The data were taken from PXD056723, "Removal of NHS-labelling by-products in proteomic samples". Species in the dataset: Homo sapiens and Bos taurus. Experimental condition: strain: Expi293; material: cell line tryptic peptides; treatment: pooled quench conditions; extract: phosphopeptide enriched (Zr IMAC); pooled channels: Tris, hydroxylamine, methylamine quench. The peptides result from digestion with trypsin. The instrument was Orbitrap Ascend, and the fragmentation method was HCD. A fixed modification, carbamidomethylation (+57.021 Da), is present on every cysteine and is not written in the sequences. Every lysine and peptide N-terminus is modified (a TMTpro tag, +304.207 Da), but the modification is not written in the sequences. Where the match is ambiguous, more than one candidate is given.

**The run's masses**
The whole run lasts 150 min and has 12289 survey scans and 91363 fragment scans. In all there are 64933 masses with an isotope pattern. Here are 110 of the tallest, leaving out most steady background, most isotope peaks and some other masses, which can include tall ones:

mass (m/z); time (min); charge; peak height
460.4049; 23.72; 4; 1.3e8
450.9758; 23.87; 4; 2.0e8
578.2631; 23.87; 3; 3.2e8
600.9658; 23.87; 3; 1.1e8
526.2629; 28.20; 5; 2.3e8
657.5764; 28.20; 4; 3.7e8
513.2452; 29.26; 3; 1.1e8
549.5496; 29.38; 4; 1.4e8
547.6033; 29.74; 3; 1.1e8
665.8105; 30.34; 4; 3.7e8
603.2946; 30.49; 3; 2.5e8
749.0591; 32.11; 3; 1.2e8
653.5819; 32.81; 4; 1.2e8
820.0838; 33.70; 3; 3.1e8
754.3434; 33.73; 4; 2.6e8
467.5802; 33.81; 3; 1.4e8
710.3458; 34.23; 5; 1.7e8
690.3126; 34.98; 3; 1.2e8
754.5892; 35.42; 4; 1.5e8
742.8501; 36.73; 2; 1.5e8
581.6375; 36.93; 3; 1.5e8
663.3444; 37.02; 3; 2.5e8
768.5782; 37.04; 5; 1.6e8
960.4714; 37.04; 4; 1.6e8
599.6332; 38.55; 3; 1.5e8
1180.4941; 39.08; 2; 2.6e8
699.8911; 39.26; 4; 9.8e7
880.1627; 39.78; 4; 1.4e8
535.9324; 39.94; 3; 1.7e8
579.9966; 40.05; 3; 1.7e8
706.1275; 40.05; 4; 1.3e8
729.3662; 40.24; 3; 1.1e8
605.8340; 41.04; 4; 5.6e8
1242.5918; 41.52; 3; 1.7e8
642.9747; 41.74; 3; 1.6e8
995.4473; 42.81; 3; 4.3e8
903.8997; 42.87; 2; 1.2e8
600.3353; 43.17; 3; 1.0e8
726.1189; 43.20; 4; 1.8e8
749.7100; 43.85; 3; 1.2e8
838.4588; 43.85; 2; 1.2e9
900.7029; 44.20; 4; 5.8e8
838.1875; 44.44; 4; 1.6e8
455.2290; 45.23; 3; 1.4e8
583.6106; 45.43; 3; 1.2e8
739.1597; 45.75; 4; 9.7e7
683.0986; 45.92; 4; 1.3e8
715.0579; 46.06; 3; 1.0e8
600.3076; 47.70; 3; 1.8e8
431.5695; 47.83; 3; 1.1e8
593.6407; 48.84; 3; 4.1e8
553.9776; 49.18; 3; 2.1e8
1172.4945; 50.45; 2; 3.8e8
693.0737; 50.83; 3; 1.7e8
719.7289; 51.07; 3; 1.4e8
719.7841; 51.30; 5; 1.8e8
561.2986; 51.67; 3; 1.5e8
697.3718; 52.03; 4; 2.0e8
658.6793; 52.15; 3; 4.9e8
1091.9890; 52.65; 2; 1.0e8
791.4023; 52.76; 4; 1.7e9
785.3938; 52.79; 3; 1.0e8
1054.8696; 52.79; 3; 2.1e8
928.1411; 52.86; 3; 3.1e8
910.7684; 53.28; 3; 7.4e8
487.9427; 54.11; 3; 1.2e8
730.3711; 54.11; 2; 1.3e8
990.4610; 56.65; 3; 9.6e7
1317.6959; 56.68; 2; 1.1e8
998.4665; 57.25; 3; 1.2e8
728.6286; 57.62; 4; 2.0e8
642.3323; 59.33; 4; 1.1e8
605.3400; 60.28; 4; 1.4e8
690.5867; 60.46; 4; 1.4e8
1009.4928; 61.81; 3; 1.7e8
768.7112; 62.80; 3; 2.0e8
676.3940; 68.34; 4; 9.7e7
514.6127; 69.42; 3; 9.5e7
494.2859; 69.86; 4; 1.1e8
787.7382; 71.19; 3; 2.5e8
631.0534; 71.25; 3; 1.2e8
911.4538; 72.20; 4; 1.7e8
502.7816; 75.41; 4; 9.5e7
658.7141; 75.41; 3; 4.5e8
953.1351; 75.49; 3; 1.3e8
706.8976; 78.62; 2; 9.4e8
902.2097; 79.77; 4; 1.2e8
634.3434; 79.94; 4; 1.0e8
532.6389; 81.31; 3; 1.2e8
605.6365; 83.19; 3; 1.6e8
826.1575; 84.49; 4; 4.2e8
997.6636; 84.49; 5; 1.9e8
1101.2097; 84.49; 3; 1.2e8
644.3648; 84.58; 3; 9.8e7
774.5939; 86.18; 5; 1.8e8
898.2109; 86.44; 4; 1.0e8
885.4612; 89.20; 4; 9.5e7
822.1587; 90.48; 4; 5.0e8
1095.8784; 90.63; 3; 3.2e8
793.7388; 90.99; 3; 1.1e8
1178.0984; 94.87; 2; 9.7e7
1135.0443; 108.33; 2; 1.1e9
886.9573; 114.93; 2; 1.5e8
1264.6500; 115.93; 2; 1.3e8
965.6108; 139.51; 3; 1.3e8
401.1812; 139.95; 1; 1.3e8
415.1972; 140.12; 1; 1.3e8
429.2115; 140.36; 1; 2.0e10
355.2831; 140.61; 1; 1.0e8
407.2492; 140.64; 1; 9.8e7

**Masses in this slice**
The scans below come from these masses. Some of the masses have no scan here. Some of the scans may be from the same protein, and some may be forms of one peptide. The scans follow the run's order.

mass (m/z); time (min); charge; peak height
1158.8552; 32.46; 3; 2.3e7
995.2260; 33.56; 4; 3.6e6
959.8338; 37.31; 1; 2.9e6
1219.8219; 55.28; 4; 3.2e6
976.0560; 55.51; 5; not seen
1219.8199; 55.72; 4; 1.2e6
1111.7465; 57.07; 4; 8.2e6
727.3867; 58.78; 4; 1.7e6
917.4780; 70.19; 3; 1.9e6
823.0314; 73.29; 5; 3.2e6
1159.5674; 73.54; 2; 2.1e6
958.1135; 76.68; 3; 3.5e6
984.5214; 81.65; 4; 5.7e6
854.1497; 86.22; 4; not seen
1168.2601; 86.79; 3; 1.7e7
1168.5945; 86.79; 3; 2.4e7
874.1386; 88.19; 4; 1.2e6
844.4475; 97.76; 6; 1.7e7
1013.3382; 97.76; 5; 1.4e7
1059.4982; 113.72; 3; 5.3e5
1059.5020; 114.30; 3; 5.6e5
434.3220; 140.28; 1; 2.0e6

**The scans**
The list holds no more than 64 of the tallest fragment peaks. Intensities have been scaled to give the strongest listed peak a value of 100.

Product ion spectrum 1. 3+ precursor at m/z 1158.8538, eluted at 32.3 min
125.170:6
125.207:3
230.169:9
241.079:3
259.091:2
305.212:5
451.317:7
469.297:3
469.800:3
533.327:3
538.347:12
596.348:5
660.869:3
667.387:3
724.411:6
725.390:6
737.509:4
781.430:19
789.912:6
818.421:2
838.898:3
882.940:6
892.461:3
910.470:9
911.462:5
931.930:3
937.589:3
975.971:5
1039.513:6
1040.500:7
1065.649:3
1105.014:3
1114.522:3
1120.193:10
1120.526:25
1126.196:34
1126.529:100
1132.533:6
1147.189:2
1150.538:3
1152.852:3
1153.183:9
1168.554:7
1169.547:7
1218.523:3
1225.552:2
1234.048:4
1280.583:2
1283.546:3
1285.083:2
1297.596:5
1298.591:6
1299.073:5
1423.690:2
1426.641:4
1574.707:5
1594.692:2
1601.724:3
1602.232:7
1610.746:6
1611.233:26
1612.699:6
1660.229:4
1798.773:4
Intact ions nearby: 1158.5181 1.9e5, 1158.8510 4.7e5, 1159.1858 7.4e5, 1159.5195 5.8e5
Peak annotations: 451.317: y1 +K; 538.347: y2 +S; 667.387: y3 +E; 724.411: y4 +G; 781.430: y5 +G; 910.470: y6 +E; 1039.513: y7 +E; 1168.554: y8 +E; 1297.596: y9 +E; 1426.641: y10 +E; 1612.699: y12 +GE; 1798.773: y14 +GE; 737.509: b1 +K; 937.589: b3 +AE; 469.297: b3^2; 1065.649: b4 +Q; 533.327: b4^2; 838.898: b9^2; 931.930: b11^2 +GE; 1218.523: b16^2; 892.461: y6-H2O; 1150.538: y8-H2O; 1594.692: y12-H2O; 596.348: b6-H3PO4^2; 660.869: b7-H3PO4^2; 725.390: b8-H3PO4^2; 789.912: b9-H3PO4^2; 818.421: b10-H3PO4^2; 882.940: b11-H3PO4^2; 975.971: b13-H3PO4^2; 1040.500: b14-H3PO4^2; 1105.014: b15-H3PO4^2; 1234.048: b17-H3PO4^2; 1126.196: p-H3PO4^3; 1152.852: p-H2O^3; 1153.183: p-NH3^3; 241.079: internal-EE-H2O; 259.091: internal-EE; 305.212: whole tag; 469.800: b3^2 M+1; 1126.529: p-H3PO4^3 M+1; 1169.547: y8 M+1; 1298.591: y9 M+1
Ranking:
- KAEQGS(ph)EEEGEGEEEEEEGGESK (secure)
Source protein: ATP-binding cassette sub-family F member 1 (ABCF1, Q8NE71)

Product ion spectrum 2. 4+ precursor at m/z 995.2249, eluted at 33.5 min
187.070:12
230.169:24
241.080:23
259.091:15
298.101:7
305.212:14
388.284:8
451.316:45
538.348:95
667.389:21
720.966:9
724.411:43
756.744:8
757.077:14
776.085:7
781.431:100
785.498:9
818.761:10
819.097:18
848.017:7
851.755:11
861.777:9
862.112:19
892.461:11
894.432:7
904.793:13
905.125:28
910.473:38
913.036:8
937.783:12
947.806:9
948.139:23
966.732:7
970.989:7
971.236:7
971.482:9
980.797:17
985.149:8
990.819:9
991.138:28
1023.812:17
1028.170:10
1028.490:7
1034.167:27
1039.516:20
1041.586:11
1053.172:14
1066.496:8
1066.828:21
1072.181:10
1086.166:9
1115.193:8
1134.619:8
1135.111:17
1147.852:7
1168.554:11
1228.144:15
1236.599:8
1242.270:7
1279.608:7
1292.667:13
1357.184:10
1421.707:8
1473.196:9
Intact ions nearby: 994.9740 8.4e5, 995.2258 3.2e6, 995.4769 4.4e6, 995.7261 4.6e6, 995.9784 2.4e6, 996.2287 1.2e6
Relative to scan 1, the neutral mass is about 503.33 Da heavier. The peaks in common include that scan's y1, y2, y3, y4, y5, y6, y7 and y8. Shifted by that mass, divided by the ion's charge: scan 1's b3^2 to 720.966 (b5^2 here).
Peak annotations: 451.316: y1 +K; 538.348: y2 +S; 667.389: y3 +E; 724.411: y4 +G; 781.431: y5 +G; 910.473: y6 +E; 1039.516: y7 +E; 1168.554: y8 +E; 720.966: b5^2; 894.432: b16^3; 1066.496: b20^3; 892.461: y6-H2O; 848.017: b8-H3PO4^2; 1041.586: b11-H3PO4^2; 1134.619: b13-H3PO4^2; 187.070: internal-EG; 241.080: internal-EE-H2O; 259.091: internal-EE; 305.212: whole tag; 1066.828: b20^3 M+1; 1135.111: b13-H3PO4^2 M+1
Ranking:
- AKKAEQGS(ph)EEEGEGEEEEEEGGESK (secure)
Source protein: ATP-binding cassette sub-family F member 1 (ABCF1, Q8NE71)

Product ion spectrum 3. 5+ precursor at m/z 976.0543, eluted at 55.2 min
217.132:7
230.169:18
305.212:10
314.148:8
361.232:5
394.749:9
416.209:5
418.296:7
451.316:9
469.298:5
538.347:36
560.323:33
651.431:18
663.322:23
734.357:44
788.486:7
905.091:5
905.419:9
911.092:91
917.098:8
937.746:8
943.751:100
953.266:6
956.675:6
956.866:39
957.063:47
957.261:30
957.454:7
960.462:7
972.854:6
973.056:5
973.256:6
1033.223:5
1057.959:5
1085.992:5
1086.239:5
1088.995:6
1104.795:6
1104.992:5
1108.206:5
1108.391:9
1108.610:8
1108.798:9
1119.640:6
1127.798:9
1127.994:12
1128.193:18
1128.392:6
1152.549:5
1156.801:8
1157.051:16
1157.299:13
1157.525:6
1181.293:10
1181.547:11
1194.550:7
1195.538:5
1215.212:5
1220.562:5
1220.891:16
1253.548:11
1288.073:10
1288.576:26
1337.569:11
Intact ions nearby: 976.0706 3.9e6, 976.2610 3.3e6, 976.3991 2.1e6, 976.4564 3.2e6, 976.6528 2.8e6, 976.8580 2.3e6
Peak annotations: 451.316: y1 +K; 538.347: y2 +S; 651.431: y3 +L; 788.486: y4 +H; 394.749: y4^2; 1119.640: y7 +PYA; 560.323: y7^2; 469.298: b3^2 +KAE; 305.212: whole tag
Ranking:
- KAEQGS(ph)EEEGEGEEEEEEGGESKADDPYAHLSK (uncertain)
- KAEQGSEEEGEGEEEEEEGGES(ph)KADDPYAHLSK (outside chance)
Same sequence; the site is what is uncertain.
Source protein: ATP-binding cassette sub-family F member 1 (ABCF1, Q8NE71), if the peptide is right

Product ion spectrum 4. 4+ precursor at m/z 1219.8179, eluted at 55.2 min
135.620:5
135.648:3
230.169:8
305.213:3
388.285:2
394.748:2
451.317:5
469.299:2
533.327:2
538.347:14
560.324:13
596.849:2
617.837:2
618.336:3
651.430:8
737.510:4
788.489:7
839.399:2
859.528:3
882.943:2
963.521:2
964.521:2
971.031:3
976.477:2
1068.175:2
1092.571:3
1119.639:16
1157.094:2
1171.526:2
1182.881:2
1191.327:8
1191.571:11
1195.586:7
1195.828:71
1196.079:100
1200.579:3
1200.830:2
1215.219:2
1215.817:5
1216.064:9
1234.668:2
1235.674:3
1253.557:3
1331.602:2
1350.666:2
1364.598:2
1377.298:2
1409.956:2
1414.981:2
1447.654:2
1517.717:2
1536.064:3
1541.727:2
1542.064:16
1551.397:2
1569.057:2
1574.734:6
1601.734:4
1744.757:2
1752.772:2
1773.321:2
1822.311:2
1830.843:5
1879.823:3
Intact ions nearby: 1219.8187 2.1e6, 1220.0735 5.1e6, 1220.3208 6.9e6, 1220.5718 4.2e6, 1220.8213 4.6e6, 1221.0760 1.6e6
Relative to scan 1, this peptide measures about 1401.70 Da heavier. Recurring here: scan 1's b1, b3^2, b4^2, y1 and y2.
Peak annotations: 451.317: y1 +K; 538.347: y2 +S; 651.430: y3 +L; 788.489: y4 +H; 394.748: y4^2; 859.528: y5 +A; 1119.639: y7 +PY; 560.324: y7^2; 1234.668: y8 +D; 617.837: y8^2; 737.510: b1 +K; 469.299: b3^2 +AE; 533.327: b4^2 +Q; 882.943: b11-H3PO4^2; 305.213: whole tag; 618.336: y8^2 M+1; 1235.674: y8 M+1
Ranking:
- KAEQGS(ph)EEEGEGEEEEEEGGESKADDPYAHLSK (favoured)
- KAEQGSEEEGEGEEEEEEGGES(ph)KADDPYAHLSK (outside chance)
Same sequence; the site is what is uncertain.
Source protein: ATP-binding cassette sub-family F member 1 (ABCF1, Q8NE71)

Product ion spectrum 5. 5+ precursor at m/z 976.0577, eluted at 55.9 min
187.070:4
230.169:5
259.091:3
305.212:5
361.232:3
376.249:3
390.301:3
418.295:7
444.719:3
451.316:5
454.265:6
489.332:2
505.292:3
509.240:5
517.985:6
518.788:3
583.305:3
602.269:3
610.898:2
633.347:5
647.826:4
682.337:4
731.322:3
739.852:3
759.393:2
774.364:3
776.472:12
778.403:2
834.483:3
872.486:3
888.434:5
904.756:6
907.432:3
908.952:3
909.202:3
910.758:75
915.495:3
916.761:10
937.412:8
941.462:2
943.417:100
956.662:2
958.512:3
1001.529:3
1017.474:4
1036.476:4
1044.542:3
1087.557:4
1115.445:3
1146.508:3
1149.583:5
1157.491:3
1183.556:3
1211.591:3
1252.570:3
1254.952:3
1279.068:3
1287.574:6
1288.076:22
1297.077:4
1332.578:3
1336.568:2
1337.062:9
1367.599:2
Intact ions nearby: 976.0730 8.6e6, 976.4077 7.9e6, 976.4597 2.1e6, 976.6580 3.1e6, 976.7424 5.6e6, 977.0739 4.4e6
Peak annotations: 451.316: y1 +K; 610.898: y5^2; 776.472: y8^2 +PYA; 517.985: y8^3; 872.486: y16^3; 915.495: y17^3 +E; 958.512: y18^3 +E; 1001.529: y19^3 +E; 1044.542: y20^3 +E; 1087.557: y21^3 +E; 1149.583: y23^3 +GE; 1211.591: y25^3 +GE; 376.249: b1 +A; 505.292: b2 +E; 633.347: b3 +Q; 1115.445: b7; 759.393: b5-H3PO4; 888.434: b6-H3PO4; 1017.474: b7-H3PO4; 1146.508: b8-H3PO4; 1332.578: b10-H3PO4; 305.212: whole tag
Ranking:
- AEQGS(ph)EEEGEGEEEEEEGGESKADDPYAHLSKK (secure)
Source protein: ATP-binding cassette sub-family F member 1 (ABCF1, Q8NE71)

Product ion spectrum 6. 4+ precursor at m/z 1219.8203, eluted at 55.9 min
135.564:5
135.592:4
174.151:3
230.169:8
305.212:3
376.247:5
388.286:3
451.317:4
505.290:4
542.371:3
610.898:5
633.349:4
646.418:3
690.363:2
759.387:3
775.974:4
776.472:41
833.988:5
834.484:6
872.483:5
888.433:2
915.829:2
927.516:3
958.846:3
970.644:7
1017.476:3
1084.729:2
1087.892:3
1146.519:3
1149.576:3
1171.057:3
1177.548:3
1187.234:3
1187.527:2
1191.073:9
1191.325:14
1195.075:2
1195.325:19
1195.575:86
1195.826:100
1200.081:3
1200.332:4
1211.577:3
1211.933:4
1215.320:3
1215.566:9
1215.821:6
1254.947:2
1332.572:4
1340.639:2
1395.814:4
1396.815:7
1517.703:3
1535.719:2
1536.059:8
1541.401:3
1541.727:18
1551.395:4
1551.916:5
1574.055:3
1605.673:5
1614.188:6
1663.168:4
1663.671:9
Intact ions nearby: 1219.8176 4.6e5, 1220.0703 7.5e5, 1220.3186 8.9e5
Same neutral mass as scan 5, at another charge and at about the same time. Recurring here: scan 5's b1, b2, b3, y1, y5^2, y8^2, y16^3 and y23^3.
Peak annotations: 451.317: y1 +K; 970.644: y3 +SK; 542.371: y4^2 +L; 610.898: y5^2 +H; 646.418: y6^2 +A; 776.472: y8^2 +PY; 833.988: y9^2 +D; 872.483: y16^3; 1149.576: y23^3; 1340.639: y28^3; 376.247: b1 +A; 505.290: b2 +E; 633.349: b3 +Q; 690.363: b4 +G; 1663.168: b25^2; 759.387: b5-H3PO4; 888.433: b6-H3PO4; 1017.476: b7-H3PO4; 1146.519: b8-H3PO4; 1332.572: b10-H3PO4; 1614.188: b25-H3PO4^2; 1195.325: p-H3PO4^4; 1215.320: p-H2O^4; 1215.566: p-NH3^4; 305.212: whole tag; 834.484: y9^2 M+1; 1195.575: p-H3PO4^4 M+1; 1195.826: p-H3PO4^4 M+2; 1215.821: p-NH3^4 M+1; 1663.671: b25^2 M+1
Ranking:
- AEQGS(ph)EEEGEGEEEEEEGGESKADDPYAHLSKK (secure)
Source protein: ATP-binding cassette sub-family F member 1 (ABCF1, Q8NE71)

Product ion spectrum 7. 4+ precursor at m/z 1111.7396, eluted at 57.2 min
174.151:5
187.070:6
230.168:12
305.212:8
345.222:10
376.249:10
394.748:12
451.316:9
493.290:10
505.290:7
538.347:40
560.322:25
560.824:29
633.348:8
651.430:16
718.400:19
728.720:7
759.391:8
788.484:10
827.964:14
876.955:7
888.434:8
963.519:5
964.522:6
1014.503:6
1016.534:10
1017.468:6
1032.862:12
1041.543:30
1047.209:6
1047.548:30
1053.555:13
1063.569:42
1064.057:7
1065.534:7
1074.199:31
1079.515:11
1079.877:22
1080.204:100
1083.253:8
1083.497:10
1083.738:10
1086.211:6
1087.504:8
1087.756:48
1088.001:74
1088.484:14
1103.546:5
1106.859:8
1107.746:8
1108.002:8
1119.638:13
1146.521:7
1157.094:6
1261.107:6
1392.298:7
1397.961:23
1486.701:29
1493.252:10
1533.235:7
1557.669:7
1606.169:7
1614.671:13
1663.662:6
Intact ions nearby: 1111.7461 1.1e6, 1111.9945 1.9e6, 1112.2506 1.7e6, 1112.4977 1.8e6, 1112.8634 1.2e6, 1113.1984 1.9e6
Against scan 6, the neutral mass is about 432.32 Da lighter. The peaks in common include that scan's b1, b2, b3 and y1. Moved by the same mass, divided by the ion's charge: that scan's y8^2 to 560.322 (y7^2 here).
Peak annotations: 451.316: y1 +K; 538.347: y2 +S; 651.430: y3 +L; 788.484: y4 +H; 394.748: y4^2; 1119.638: y7 +PYA; 560.322: y7^2; 1063.569: y14^2; 376.249: b1 +A; 505.290: b2 +E; 633.348: b3 +Q; 759.391: b5-H3PO4; 888.434: b6-H3PO4; 1017.468: b7-H3PO4; 1146.521: b8-H3PO4; 305.212: whole tag; 560.824: y7^2 M+1
Ranking:
- AEQGS(ph)EEEGEGEEEEEEGGESKADDPYAHLSK (probable)
Source protein: ATP-binding cassette sub-family F member 1 (ABCF1, Q8NE71)

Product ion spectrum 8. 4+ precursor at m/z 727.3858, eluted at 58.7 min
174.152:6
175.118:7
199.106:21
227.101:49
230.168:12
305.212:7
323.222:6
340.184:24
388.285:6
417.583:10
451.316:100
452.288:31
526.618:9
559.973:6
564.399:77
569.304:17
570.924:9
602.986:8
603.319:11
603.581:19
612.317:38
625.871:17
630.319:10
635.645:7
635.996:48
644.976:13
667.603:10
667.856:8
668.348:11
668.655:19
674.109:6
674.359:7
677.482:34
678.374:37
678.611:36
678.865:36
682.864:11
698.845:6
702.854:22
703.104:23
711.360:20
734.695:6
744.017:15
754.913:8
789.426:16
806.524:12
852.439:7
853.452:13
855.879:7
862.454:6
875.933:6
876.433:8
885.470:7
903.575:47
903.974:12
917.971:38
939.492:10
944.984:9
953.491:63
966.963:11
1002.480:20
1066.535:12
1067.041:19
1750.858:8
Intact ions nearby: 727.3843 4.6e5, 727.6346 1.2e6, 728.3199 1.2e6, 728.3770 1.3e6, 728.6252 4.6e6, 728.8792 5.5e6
Peak annotations: 451.316: y1 +K; 564.399: y2 +L; 677.482: y3 +L; 806.524: y4 +E; 903.575: y5 +P; 452.288: y5^2; 625.871: b5^2; 417.583: b5^3; 754.913: b7^2 +EE; 966.963: b10^2 +S(ph)QE; 644.976: b10^3; 1002.480: b11^2 +A; 668.655: b11^3; 744.017: b13^3 +PE; 789.426: b8-H3PO4^2; 853.452: b9-H3PO4^2; 917.971: b10-H3PO4^2; 953.491: b11-H3PO4^2; 1066.535: b13-H3PO4^2; 199.106: internal-PE-CO; 227.101: internal-PE; 340.184: internal-PEL; 305.212: whole tag; 1067.041: b13-H3PO4^2 M+1
Ranking:
- RKNQDEES(ph)QEAPELLK (secure)
Source protein: ATP-binding cassette sub-family F member 1 (ABCF1, Q8NE71)

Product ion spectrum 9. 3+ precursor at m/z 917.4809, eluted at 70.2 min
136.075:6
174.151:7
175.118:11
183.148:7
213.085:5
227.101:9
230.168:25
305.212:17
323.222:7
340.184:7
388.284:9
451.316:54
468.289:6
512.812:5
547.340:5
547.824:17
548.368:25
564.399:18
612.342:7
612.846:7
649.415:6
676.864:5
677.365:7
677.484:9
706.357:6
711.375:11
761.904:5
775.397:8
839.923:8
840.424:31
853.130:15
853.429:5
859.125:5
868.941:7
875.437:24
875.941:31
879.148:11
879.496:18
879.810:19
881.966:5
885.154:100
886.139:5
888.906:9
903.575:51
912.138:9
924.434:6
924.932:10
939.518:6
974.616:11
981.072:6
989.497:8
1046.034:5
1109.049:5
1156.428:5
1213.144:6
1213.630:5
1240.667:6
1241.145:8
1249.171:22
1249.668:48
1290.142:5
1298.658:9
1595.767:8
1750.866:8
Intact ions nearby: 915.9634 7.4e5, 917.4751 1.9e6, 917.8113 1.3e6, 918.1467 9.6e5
Relative to scan 8, the neutral mass is about 156.09 Da lighter. The peaks in common include that scan's y1, y2, y3 and y5. Shifted by that mass, divided by the ion's charge: that scan's b5^2 to 547.824 (b4^2 here), b7^2 to 676.864 (b6^2 here), b10^2 to 888.906 (b9^2 here), b11^2 to 924.434 (b10^2 here).
Peak annotations: 451.316: y1 +K; 564.399: y2 +L; 677.484: y3 +L; 903.575: y5 +PE; 974.616: y6 +A; 547.824: b4^2; 612.342: b5^2 +E; 676.864: b6^2 +E; 888.906: b9^2 +S(ph)QE; 924.434: b10^2 +A; 711.375: b7-H3PO4^2; 775.397: b8-H3PO4^2; 839.923: b9-H3PO4^2; 875.437: b10-H3PO4^2; 340.184: internal-PEL; 305.212: whole tag; 612.846: b5^2 M+1; 677.365: b6^2 M+1; 875.941: b10-H3PO4^2 M+1; 924.932: b10^2 M+1
Ranking:
- KNQDEES(ph)QEAPELLK (secure)
Source protein: ATP-binding cassette sub-family F member 1 (ABCF1, Q8NE71)

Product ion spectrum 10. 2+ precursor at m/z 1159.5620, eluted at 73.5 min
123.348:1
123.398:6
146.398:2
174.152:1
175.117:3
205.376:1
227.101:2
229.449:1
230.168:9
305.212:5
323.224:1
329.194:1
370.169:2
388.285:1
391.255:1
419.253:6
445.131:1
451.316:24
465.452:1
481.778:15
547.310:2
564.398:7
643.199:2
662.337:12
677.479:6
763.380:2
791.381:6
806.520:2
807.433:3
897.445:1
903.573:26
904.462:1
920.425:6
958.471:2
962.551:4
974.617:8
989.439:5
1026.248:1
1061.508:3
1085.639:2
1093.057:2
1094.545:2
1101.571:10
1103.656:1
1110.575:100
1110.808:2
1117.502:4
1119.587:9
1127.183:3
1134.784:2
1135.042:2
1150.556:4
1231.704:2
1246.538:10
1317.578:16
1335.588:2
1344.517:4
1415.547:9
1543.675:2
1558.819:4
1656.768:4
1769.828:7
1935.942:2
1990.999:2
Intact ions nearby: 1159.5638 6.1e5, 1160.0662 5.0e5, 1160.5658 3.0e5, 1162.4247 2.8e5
Against scan 9, the neutral mass is about 432.31 Da lighter. The peaks in common include scan 9's y1, y2, y3, y5 and y6.
Peak annotations: 451.316: y1 +K; 564.398: y2 +L; 677.479: y3 +L; 806.520: y4 +E; 903.573: y5 +P; 974.617: y6 +A; 1103.656: y7 +E; 1231.704: y8 +Q; 419.253: b1 +N; 547.310: b2 +Q; 662.337: b3 +D; 791.381: b4 +E; 920.425: b5 +E; 1344.517: b8 +S(ph)QE; 1415.547: b9 +A; 1085.639: y7-H2O; 1558.819: y11-H3PO4; 989.439: b6-H3PO4; 1117.502: b7-H3PO4; 1246.538: b8-H3PO4; 1317.578: b9-H3PO4; 1543.675: b11-H3PO4; 1656.768: b12-H3PO4; 1769.828: b13-H3PO4; 391.255: a1; 763.380: a4; 1110.575: p-H3PO4^2; 1150.556: p-H2O^2; 227.101: internal-PE; 305.212: whole tag
Ranking:
- NQDEES(ph)QEAPELLK (secure)
Source protein: ATP-binding cassette sub-family F member 1 (ABCF1, Q8NE71)

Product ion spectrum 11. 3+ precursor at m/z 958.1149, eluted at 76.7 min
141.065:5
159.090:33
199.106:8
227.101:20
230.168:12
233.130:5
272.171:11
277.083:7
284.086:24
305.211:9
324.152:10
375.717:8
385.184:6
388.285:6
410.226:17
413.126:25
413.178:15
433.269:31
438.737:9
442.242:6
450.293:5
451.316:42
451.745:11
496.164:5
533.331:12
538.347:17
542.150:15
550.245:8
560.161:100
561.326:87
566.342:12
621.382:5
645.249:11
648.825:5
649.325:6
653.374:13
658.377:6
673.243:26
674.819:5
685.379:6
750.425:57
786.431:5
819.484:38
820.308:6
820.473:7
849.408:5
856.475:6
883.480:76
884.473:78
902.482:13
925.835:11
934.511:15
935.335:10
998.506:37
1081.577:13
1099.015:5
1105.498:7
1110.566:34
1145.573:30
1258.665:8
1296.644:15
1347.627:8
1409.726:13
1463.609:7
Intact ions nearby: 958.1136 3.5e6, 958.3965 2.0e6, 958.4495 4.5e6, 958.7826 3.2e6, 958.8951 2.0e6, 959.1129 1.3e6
Peak annotations: 451.316: y1 +K; 566.342: y2 +D; 653.374: y3 +S; 750.425: y4 +P; 375.717: y4^2; 1105.498: y7 +STS(ph); 1463.609: y11; 433.269: b1 +Q; 561.326: b2 +Q; 658.377: b3 +P; 884.473: b5 +PE; 1110.566: b7 +PE; 1296.644: b8 +W; 1409.726: b9 +I; 410.226: y5-H3PO4^2; 533.331: a2; 856.475: a5; 199.106: internal-PE-CO; 227.101: internal-PE; 324.152: internal-PPE; 413.178: internal-PEW; 550.245: internal-PPEPE; 159.090: Imm-W; 305.211: whole tag
Ranking:
- QQPPEPEWIGDGESTS(ph)PSDK (probable)
- QQPPEPEWIGDGES(ph)TSPSDK (outside chance)
Same sequence; the site is what is uncertain.
Source protein: ATP-binding cassette sub-family F member 1 (ABCF1, Q8NE71)

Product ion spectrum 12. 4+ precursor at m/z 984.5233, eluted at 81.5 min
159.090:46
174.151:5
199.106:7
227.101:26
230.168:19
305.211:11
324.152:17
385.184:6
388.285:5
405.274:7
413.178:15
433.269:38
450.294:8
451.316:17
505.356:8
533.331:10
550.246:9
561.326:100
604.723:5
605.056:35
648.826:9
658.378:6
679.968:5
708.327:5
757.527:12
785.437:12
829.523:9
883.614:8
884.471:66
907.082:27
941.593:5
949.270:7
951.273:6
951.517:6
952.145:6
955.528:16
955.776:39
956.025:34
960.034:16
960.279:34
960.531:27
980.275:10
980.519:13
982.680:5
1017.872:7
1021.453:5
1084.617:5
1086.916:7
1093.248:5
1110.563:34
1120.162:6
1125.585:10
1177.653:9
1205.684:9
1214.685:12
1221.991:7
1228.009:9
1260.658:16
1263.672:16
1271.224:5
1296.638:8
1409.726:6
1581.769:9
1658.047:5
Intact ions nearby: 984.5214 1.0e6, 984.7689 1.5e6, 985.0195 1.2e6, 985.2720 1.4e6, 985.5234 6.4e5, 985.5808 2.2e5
Compared with scan 11, this peptide measures about 1062.74 Da heavier. Recurring here: scan 11's b1, b2, b3, b5, b7, b8, b9 and y1. Shifted by that mass, divided by the ion's charge: that scan's y4^2 to 907.082 (y8^2 here).
Peak annotations: 451.316: y1 +K; 883.614: y2 +K; 982.680: y3 +V; 757.527: y5^2 +KV; 505.356: y5^3; 907.082: y8^2 +PSD; 605.056: y8^3; 1084.617: y11^2 +STS(ph); 1177.653: y13^2 +GE; 785.437: y13^3; 1263.672: y15^2 +GD; 1017.872: y19^3; 1125.585: y22^3 +PPE; 433.269: b1 +Q; 561.326: b2 +Q; 658.378: b3 +P; 884.471: b5 +PE; 1110.563: b7 +PE; 1296.638: b8 +W; 1409.726: b9 +I; 1581.769: b11 +GD; 941.593: y9-H3PO4^2; 1214.685: y15-H3PO4^2; 1271.224: y16-H3PO4^2; 405.274: a1; 533.331: a2; 960.034: p-H3PO4^4; 199.106: internal-PE-CO; 227.101: internal-PE; 324.152: internal-PPE; 413.178: internal-PEW; 550.246: internal-PPEPE; 159.090: Imm-W; 305.211: whole tag; 960.279: p-H3PO4^4 M+1; 960.531: p-H3PO4^4 M+2
Ranking:
- QQPPEPEWIGDGESTS(ph)PSDKVVKK (probable)
Source protein: ATP-binding cassette sub-family F member 1 (ABCF1, Q8NE71)

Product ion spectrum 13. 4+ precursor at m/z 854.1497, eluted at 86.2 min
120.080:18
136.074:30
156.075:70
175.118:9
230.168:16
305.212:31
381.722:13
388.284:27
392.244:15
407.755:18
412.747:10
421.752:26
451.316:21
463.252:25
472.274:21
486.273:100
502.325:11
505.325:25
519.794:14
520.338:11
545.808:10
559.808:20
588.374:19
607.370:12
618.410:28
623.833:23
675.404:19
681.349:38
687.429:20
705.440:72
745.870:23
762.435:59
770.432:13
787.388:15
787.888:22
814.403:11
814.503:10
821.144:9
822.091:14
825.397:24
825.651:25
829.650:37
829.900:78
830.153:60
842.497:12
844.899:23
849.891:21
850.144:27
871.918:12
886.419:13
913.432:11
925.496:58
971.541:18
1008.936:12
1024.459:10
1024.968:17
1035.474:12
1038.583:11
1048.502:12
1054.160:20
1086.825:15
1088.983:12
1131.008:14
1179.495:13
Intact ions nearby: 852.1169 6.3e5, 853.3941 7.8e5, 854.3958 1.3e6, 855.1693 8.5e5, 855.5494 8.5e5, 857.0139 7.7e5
Peak annotations: 156.075: y1 +H; 588.374: y2 +K; 675.404: y3 +S; 762.435: y4 +S; 381.722: y4^2; 925.496: y5 +Y; 463.252: y5^2; 1038.583: y6 +L; 519.794: y6^2; 814.403: y11^2; 871.918: y12^2 +D; 392.244: b1 +S; 505.325: b2 +L; 618.410: b3 +L; 705.440: b4 +S; 842.497: b5 +H; 421.752: b5^2; 971.541: b6 +E; 486.273: b6^2; 559.808: b7^2 +F; 623.833: b8^2 +Q; 681.349: b9^2 +D; 745.870: b10^2 +E; 1008.936: b14^2; 913.432: y13-H3PO4^2; 1035.474: y15-H3PO4^2; 687.429: b4-H2O; 412.747: b5-H2O^2; 787.388: b11-H3PO4^2; 844.899: b12-H3PO4^2; 1024.459: b15-H3PO4^2; 1088.983: b16-H3PO4^2; 1179.495: b17-H2O^2; 814.503: a5; 829.650: p-H3PO4^4; 849.891: p-NH3^4; 502.325: internal-SK-H2O; 520.338: internal-SK; 607.370: internal-SSK; 770.432: internal-YSSK; 120.080: Imm-F; 136.074: Imm-Y; 305.212: whole tag; 787.888: b11-H3PO4^2 M+1; 829.900: p-H3PO4^4 M+1; 830.153: p-H3PO4^4 M+2; 850.144: p-NH3^4 M+1; 1024.968: b15-H3PO4^2 M+1
Ranking:
- SLLSHEFQDET(ph)DTEEETLYSSKH (secure)
Source protein: Carboxypeptidase D (CPD, O75976)

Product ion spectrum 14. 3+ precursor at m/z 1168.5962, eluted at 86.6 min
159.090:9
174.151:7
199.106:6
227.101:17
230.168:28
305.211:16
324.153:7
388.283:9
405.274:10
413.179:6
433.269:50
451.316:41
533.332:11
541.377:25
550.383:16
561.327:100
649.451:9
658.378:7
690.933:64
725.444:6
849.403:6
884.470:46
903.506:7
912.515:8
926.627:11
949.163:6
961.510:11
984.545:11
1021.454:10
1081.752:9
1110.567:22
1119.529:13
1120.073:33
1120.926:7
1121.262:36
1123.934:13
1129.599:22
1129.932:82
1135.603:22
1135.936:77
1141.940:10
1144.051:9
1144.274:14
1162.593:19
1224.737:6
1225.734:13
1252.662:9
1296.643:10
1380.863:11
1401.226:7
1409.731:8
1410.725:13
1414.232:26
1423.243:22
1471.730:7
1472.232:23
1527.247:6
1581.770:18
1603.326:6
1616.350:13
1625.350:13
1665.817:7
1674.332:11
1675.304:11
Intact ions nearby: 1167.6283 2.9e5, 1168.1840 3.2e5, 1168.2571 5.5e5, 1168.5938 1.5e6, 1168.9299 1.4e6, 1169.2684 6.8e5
Peak annotations: 451.316: y1 +K; 550.383: y2 +V; 649.451: y3 +V; 1081.752: y4 +K; 541.377: y4^2; 1380.863: y7 +PSD; 690.933: y7^2; 961.510: y12^2; 1471.730: y21^2; 433.269: b1 +Q; 561.327: b2 +Q; 658.378: b3 +P; 884.470: b5 +PE; 1110.567: b7 +PE; 1296.643: b8 +W; 1409.731: b9 +I; 1581.770: b11 +GD; 725.444: y8-H3PO4^2; 912.515: y12-H3PO4^2; 1527.247: y22-NH3^2; 405.274: a1; 533.332: a2; 1135.603: p-H3PO4^3; 1162.593: p-NH3^3; 199.106: internal-PE-CO; 227.101: internal-PE; 324.153: internal-PPE; 413.179: internal-PEW; 159.090: Imm-W; 305.211: whole tag; 1135.936: p-H3PO4^3 M+1; 1410.725: b9 M+1; 1472.232: y21^2 M+1
Ranking:
- QQPPEPEWIGDGESTS(ph)PSDKVVK at M+1 (probable)
Source protein: ATP-binding cassette sub-family F member 1 (ABCF1, Q8NE71)

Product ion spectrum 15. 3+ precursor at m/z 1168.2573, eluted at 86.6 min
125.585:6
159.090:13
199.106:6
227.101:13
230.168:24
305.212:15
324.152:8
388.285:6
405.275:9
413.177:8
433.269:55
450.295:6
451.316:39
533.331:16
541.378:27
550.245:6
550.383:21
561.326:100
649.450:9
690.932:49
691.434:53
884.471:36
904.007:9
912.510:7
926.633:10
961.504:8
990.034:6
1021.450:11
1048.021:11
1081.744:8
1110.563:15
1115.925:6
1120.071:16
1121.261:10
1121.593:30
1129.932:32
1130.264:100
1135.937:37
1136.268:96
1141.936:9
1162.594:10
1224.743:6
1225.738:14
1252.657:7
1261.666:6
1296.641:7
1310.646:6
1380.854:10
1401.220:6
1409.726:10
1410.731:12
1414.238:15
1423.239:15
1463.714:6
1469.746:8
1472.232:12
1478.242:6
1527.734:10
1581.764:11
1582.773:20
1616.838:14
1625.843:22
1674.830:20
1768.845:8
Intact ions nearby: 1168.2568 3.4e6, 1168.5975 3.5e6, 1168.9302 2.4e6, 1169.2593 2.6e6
Relative to scan 12, this peptide measures about 432.31 Da lighter. The peaks in common include scan 12's b1, b2, b5, b7, b8, b9, b11 and y1. Shifted by that mass, divided by the ion's charge: that scan's y5^2 to 541.378 (y4^2 here), y8^2 to 690.932 (y7^2 here), y13^2 to 961.504 (y12^2 here).
Peak annotations: 451.316: y1 +K; 550.383: y2 +V; 649.450: y3 +V; 1081.744: y4 +K; 541.378: y4^2; 1380.854: y7 +PSD; 690.932: y7^2; 961.504: y12^2; 433.269: b1 +Q; 561.326: b2 +Q; 884.471: b5 +PPE; 1110.563: b7 +PE; 1296.641: b8 +W; 1409.726: b9 +I; 1581.764: b11 +GD; 912.510: y12-H3PO4^2; 405.275: a1; 533.331: a2; 199.106: internal-PE-CO; 227.101: internal-PE; 324.152: internal-PPE; 413.177: internal-PEW; 550.245: internal-PPEPE; 159.090: Imm-W; 305.212: whole tag; 691.434: y7^2 M+1; 1410.731: b9 M+1; 1582.773: b11 M+1
Ranking:
- QQPPEPEWIGDGESTS(ph)PSDKVVK (favoured)
- QQPPEPEWIGDGES(ph)TSPSDKVVK (outside chance)
- QQPPEPEWIGDGEST(ph)SPSDKVVK (outside chance)
Same sequence; the site is what is uncertain.
Source protein: ATP-binding cassette sub-family F member 1 (ABCF1, Q8NE71)

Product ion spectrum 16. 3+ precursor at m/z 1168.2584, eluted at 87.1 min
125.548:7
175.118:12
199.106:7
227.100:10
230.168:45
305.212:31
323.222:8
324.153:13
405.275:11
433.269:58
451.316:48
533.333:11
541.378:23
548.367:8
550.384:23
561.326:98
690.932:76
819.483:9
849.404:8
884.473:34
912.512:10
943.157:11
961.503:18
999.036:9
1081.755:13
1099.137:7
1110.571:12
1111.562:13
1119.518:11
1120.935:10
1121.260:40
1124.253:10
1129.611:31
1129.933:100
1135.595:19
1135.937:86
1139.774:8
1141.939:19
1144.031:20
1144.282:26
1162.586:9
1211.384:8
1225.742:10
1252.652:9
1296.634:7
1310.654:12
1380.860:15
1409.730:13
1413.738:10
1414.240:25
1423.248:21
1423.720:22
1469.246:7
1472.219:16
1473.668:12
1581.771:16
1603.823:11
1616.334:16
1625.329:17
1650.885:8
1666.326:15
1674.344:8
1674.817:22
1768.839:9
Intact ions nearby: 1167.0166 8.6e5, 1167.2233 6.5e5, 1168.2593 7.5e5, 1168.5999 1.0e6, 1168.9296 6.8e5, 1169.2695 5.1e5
Compared with scan 12, this peptide measures about 432.31 Da lighter. Recurring here: that scan's b1, b2, b5, b7, b8, b9, b11 and y1. Shifted by that mass, divided by the ion's charge: that scan's y5^2 to 541.378 (y4^2 here), y8^2 to 690.932 (y7^2 here), y13^2 to 961.503 (y12^2 here).
Peak annotations: 451.316: y1 +K; 550.384: y2 +V; 1081.755: y4 +KV; 541.378: y4^2; 1380.860: y7 +PSD; 690.932: y7^2; 961.503: y12^2; 433.269: b1 +Q; 561.326: b2 +Q; 884.473: b5 +PPE; 1110.571: b7 +PE; 1296.634: b8 +W; 1409.730: b9 +I; 1581.771: b11 +GD; 819.483: y10-H3PO4^2; 912.512: y12-H3PO4^2; 405.275: a1; 533.333: a2; 1135.595: p-H3PO4^3; 1162.586: p-NH3^3; 324.153: internal-PPE; 305.212: whole tag
Ranking:
- QQPPEPEWIGDGESTS(ph)PSDKVVK (favoured)
- QQPPEPEWIGDGES(ph)TSPSDKVVK (outside chance)
- QQPPEPEWIGDGEST(ph)SPSDKVVK (outside chance)
Same sequence; the site is what is uncertain.
Source protein: ATP-binding cassette sub-family F member 1 (ABCF1, Q8NE71)

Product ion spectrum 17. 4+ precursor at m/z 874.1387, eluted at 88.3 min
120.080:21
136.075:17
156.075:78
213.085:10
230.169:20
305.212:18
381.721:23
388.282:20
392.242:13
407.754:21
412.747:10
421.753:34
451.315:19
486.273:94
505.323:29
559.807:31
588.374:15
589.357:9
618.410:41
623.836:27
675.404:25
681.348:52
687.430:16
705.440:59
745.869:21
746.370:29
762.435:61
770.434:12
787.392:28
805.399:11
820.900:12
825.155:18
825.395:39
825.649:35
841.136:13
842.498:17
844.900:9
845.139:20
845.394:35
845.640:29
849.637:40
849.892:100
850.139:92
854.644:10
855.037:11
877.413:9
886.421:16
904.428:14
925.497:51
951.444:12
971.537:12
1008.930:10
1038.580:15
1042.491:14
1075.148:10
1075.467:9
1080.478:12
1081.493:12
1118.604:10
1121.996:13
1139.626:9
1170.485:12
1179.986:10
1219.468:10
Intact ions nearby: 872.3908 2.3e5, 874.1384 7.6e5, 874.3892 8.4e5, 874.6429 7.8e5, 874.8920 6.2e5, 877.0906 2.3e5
Compared with scan 13, the neutral mass is about 79.96 Da heavier. Recurring here: that scan's b10^2, y1, y2, y3, y4, y4^2, y5 and y6.
Peak annotations: 156.075: y1 +H; 588.374: y2 +K; 675.404: y3 +S; 762.435: y4 +S; 381.721: y4^2; 925.497: y5 +Y; 1038.580: y6 +L; 1139.626: y7 +T; 392.242: b1 +S; 505.323: b2 +L; 618.410: b3 +L; 705.440: b4 +S; 842.498: b5 +H; 421.753: b5^2; 971.537: b6 +E; 486.273: b6^2; 1118.604: b7 +F; 559.807: b7^2; 623.836: b8^2 +Q; 681.348: b9^2 +D; 745.869: b10^2 +E; 805.399: y11-H3PO4^2; 687.430: b4-H2O; 412.747: b5-H2O^2; 787.392: b11-H3PO4^2; 844.900: b12-H3PO4^2; 1219.468: b17-H2O^2; 849.637: p-H3PO4^4; 770.434: internal-YSSK; 120.080: Imm-F; 136.075: Imm-Y; 305.212: whole tag; 746.370: b10^2 M+1; 849.892: p-H3PO4^4 M+1; 850.139: p-H3PO4^4 M+2
Ranking:
- SLLSHEFQDET(ph)DT(ph)EEETLYSSKH (favoured)
- SLLSHEFQDET(ph)DTEEET(ph)LYSSKH (outside chance)
Same sequence; the site is what is uncertain.
Source protein: Carboxypeptidase D (CPD, O75976)

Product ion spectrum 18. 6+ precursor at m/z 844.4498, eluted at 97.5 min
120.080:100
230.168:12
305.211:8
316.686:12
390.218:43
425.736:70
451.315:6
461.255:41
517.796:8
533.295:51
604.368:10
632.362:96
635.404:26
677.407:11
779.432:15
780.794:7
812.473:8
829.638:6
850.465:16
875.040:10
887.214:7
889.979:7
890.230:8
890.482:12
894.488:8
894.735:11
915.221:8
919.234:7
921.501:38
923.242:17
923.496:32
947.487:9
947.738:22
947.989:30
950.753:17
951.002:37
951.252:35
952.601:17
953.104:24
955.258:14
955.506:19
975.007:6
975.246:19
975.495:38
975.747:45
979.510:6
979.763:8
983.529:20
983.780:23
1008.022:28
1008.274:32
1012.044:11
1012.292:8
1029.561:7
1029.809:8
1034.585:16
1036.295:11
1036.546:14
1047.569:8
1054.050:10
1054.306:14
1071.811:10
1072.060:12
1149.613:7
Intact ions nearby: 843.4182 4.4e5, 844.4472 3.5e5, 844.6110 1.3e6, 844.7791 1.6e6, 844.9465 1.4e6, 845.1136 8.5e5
Peak annotations: 451.315: y1 +K; 677.407: y3 +PE; 952.601: y9^2; 635.404: y9^3; 533.295: b3 +GGN; 632.362: b4 +V; 779.432: b5 +F; 850.465: b6 +A; 921.501: b7 +A; 1034.585: b8 +L; 604.368: a4; 120.080: Imm-F; 305.211: whole tag; 953.104: y9^2 M+1
Ranking:
- GGNVFAALIQDQS(ph)EEEEEEEKHPPKPAKPEK (probable)
Source protein: ATP-binding cassette sub-family F member 1 (ABCF1, Q8NE71)

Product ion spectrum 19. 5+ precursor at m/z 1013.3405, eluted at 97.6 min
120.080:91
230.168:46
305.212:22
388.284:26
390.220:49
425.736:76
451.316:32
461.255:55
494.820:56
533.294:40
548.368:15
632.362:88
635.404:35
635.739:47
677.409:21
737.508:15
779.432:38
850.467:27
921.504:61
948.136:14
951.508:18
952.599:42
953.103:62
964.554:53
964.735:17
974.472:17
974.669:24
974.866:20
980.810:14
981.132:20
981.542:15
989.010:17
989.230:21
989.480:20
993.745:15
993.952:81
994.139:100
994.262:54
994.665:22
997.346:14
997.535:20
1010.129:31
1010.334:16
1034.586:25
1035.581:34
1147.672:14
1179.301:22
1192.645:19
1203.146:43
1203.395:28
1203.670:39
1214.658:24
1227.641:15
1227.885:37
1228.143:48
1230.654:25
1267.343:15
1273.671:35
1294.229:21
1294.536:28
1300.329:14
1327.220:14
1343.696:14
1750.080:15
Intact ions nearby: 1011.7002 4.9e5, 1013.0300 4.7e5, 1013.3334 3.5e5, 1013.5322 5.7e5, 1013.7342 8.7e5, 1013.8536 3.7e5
Peak annotations: 451.316: y1 +K; 677.409: y3 +PE; 952.599: y9^2; 635.404: y9^3; 533.294: b3 +GGN; 632.362: b4 +V; 779.432: b5 +F; 850.467: b6 +A; 921.504: b7 +A; 1034.586: b8 +L; 1147.672: b9 +I; 120.080: Imm-F; 305.212: whole tag; 635.739: y9^3 M+1; 953.103: y9^2 M+1; 1035.581: b8 M+1
Ranking:
- GGNVFAALIQDQS(ph)EEEEEEEKHPPKPAKPEK at M+1 (probable)
Source protein: ATP-binding cassette sub-family F member 1 (ABCF1, Q8NE71)

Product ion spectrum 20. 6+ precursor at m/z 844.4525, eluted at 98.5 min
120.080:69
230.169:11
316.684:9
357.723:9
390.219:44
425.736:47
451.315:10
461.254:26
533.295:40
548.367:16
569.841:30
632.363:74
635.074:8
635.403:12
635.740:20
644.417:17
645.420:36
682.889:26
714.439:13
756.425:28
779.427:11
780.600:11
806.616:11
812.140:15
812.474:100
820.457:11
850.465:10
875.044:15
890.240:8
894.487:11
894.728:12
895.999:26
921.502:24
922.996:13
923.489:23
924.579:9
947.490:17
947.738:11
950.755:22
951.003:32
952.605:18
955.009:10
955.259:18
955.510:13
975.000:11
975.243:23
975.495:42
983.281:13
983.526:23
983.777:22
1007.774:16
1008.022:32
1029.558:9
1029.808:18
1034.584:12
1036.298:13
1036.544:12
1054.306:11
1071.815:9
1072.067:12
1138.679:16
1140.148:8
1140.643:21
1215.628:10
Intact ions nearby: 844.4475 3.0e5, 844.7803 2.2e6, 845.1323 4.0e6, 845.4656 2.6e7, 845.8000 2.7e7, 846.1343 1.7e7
The same precursor as scan 18. The peaks in common include that scan's b4, b5, b6, b7, b8, y1, y9^2 and y9^3.
Peak annotations: 451.315: y1 +K; 952.605: y9^2; 635.403: y9^3; 533.295: b3 +GGN; 632.363: b4 +V; 779.427: b5 +F; 850.465: b6 +A; 921.502: b7 +A; 1034.584: b8 +L; 120.080: Imm-F; 635.740: y9^3 M+1
Ranking:
- GGNVFAALIQDQS(ph)EEEEEEEKHPPKPAKPEK (probable)
Source protein: ATP-binding cassette sub-family F member 1 (ABCF1, Q8NE71)

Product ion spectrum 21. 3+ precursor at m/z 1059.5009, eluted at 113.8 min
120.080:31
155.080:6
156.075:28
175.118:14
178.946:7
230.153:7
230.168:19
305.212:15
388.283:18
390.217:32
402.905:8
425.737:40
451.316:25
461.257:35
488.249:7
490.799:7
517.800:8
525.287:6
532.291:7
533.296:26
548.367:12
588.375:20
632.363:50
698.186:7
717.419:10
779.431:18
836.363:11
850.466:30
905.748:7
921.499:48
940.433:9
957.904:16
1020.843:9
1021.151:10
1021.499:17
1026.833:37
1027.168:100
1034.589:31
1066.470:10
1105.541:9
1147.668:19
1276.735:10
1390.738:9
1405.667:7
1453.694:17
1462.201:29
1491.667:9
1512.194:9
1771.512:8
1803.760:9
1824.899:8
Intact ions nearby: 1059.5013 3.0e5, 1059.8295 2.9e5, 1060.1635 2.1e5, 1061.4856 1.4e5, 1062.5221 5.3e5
Compared with scan 18, this peptide measures about 1885.17 Da lighter. Shared peaks include scan 18's b3, b4, b5, b6, b7 and b8.
Peak annotations: 156.075: y1 +H; 588.375: y2 +K; 717.419: y3 +E; 488.249: y5^2 +EE; 1491.667: y9; 533.296: b3 +GGN; 632.363: b4 +V; 779.431: b5 +F; 850.466: b6 +A; 921.499: b7 +A; 1034.589: b8 +L; 1147.668: b9 +I; 1390.738: b11 +QD; 1803.760: y12-H3PO4; 1462.201: b21-H3PO4^2; 1026.833: p-H3PO4^3; 120.080: Imm-F; 305.212: whole tag; 1027.168: p-H3PO4^3 M+1
Ranking:
- GGNVFAALIQDQS(ph)EEEEEEEKH (secure)
Source protein: ATP-binding cassette sub-family F member 1 (ABCF1, Q8NE71)

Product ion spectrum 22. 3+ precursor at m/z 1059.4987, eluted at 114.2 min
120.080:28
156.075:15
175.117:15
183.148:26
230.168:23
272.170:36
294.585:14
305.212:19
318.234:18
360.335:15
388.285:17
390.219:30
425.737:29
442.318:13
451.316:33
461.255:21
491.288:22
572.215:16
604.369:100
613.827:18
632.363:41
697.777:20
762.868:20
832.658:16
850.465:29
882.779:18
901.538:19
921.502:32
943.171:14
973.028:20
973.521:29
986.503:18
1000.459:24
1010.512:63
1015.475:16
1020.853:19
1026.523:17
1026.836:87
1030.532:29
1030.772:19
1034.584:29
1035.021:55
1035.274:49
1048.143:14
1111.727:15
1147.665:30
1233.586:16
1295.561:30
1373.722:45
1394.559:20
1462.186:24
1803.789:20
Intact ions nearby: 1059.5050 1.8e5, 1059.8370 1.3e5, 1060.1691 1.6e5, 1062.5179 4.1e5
The same precursor as scan 21 and at about the same time. Shared peaks include that scan's b4, b6, b7, b8, b9 and y1.
Peak annotations: 156.075: y1 +H; 1233.586: y7; 632.363: b4; 850.465: b6 +FA; 921.502: b7 +A; 1034.584: b8 +L; 1147.665: b9 +I; 1373.722: b11-NH3; 604.369: a4; 1026.836: p-H3PO4^3; 120.080: Imm-F; 305.212: whole tag
Ranking:
- GGNVFAALIQDQS(ph)EEEEEEEKH (probable)
Source protein: ATP-binding cassette sub-family F member 1 (ABCF1, Q8NE71)

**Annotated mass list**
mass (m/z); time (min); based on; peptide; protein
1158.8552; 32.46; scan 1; KAEQGS(ph)EEEGEGEEEEEEGGESK; ABCF1
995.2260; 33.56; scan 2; AKKAEQGS(ph)EEEGEGEEEEEEGGESK; ABCF1
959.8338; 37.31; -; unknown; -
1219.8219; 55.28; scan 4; KAEQGS(ph)EEEGEGEEEEEEGGESKADDPYAHLSK (site uncertain); ABCF1
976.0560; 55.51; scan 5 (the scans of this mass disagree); AEQGS(ph)EEEGEGEEEEEEGGESKADDPYAHLSKK; ABCF1
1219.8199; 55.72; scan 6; AEQGS(ph)EEEGEGEEEEEEGGESKADDPYAHLSKK; ABCF1
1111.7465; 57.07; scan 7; AEQGS(ph)EEEGEGEEEEEEGGESKADDPYAHLSK; ABCF1
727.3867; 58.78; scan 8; RKNQDEES(ph)QEAPELLK; ABCF1
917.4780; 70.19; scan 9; KNQDEES(ph)QEAPELLK; ABCF1
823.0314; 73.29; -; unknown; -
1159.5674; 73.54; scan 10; NQDEES(ph)QEAPELLK; ABCF1
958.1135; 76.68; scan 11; QQPPEPEWIGDGESTS(ph)PSDK (site uncertain); ABCF1
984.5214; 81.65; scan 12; QQPPEPEWIGDGESTS(ph)PSDKVVKK; ABCF1
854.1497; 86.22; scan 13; SLLSHEFQDET(ph)DTEEETLYSSKH; CPD
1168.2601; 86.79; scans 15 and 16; QQPPEPEWIGDGESTS(ph)PSDKVVK (site uncertain); ABCF1
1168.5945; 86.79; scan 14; QQPPEPEWIGDGESTS(ph)PSDKVVK at M+1; ABCF1
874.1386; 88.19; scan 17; SLLSHEFQDET(ph)DT(ph)EEETLYSSKH (site uncertain); CPD
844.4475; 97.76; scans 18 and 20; GGNVFAALIQDQS(ph)EEEEEEEKHPPKPAKPEK; ABCF1
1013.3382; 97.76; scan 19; GGNVFAALIQDQS(ph)EEEEEEEKHPPKPAKPEK at M+1; ABCF1
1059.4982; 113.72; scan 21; GGNVFAALIQDQS(ph)EEEEEEEKH; ABCF1
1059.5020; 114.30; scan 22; GGNVFAALIQDQS(ph)EEEEEEEKH; ABCF1
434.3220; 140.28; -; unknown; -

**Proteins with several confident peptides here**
- Scans 1, 2, 4, 5, 6, 7, 8, 9, 10, 11, 12, 14, 15, 16, 18, 19, 20, 21 and 22: 13 peptides of ATP-binding cassette sub-family F member 1 (ABCF1, Q8NE71). These scans cover residues 7-30, 128-158, 221-256 and 588-603 of its 845 residues. Scan 3 may belong here too.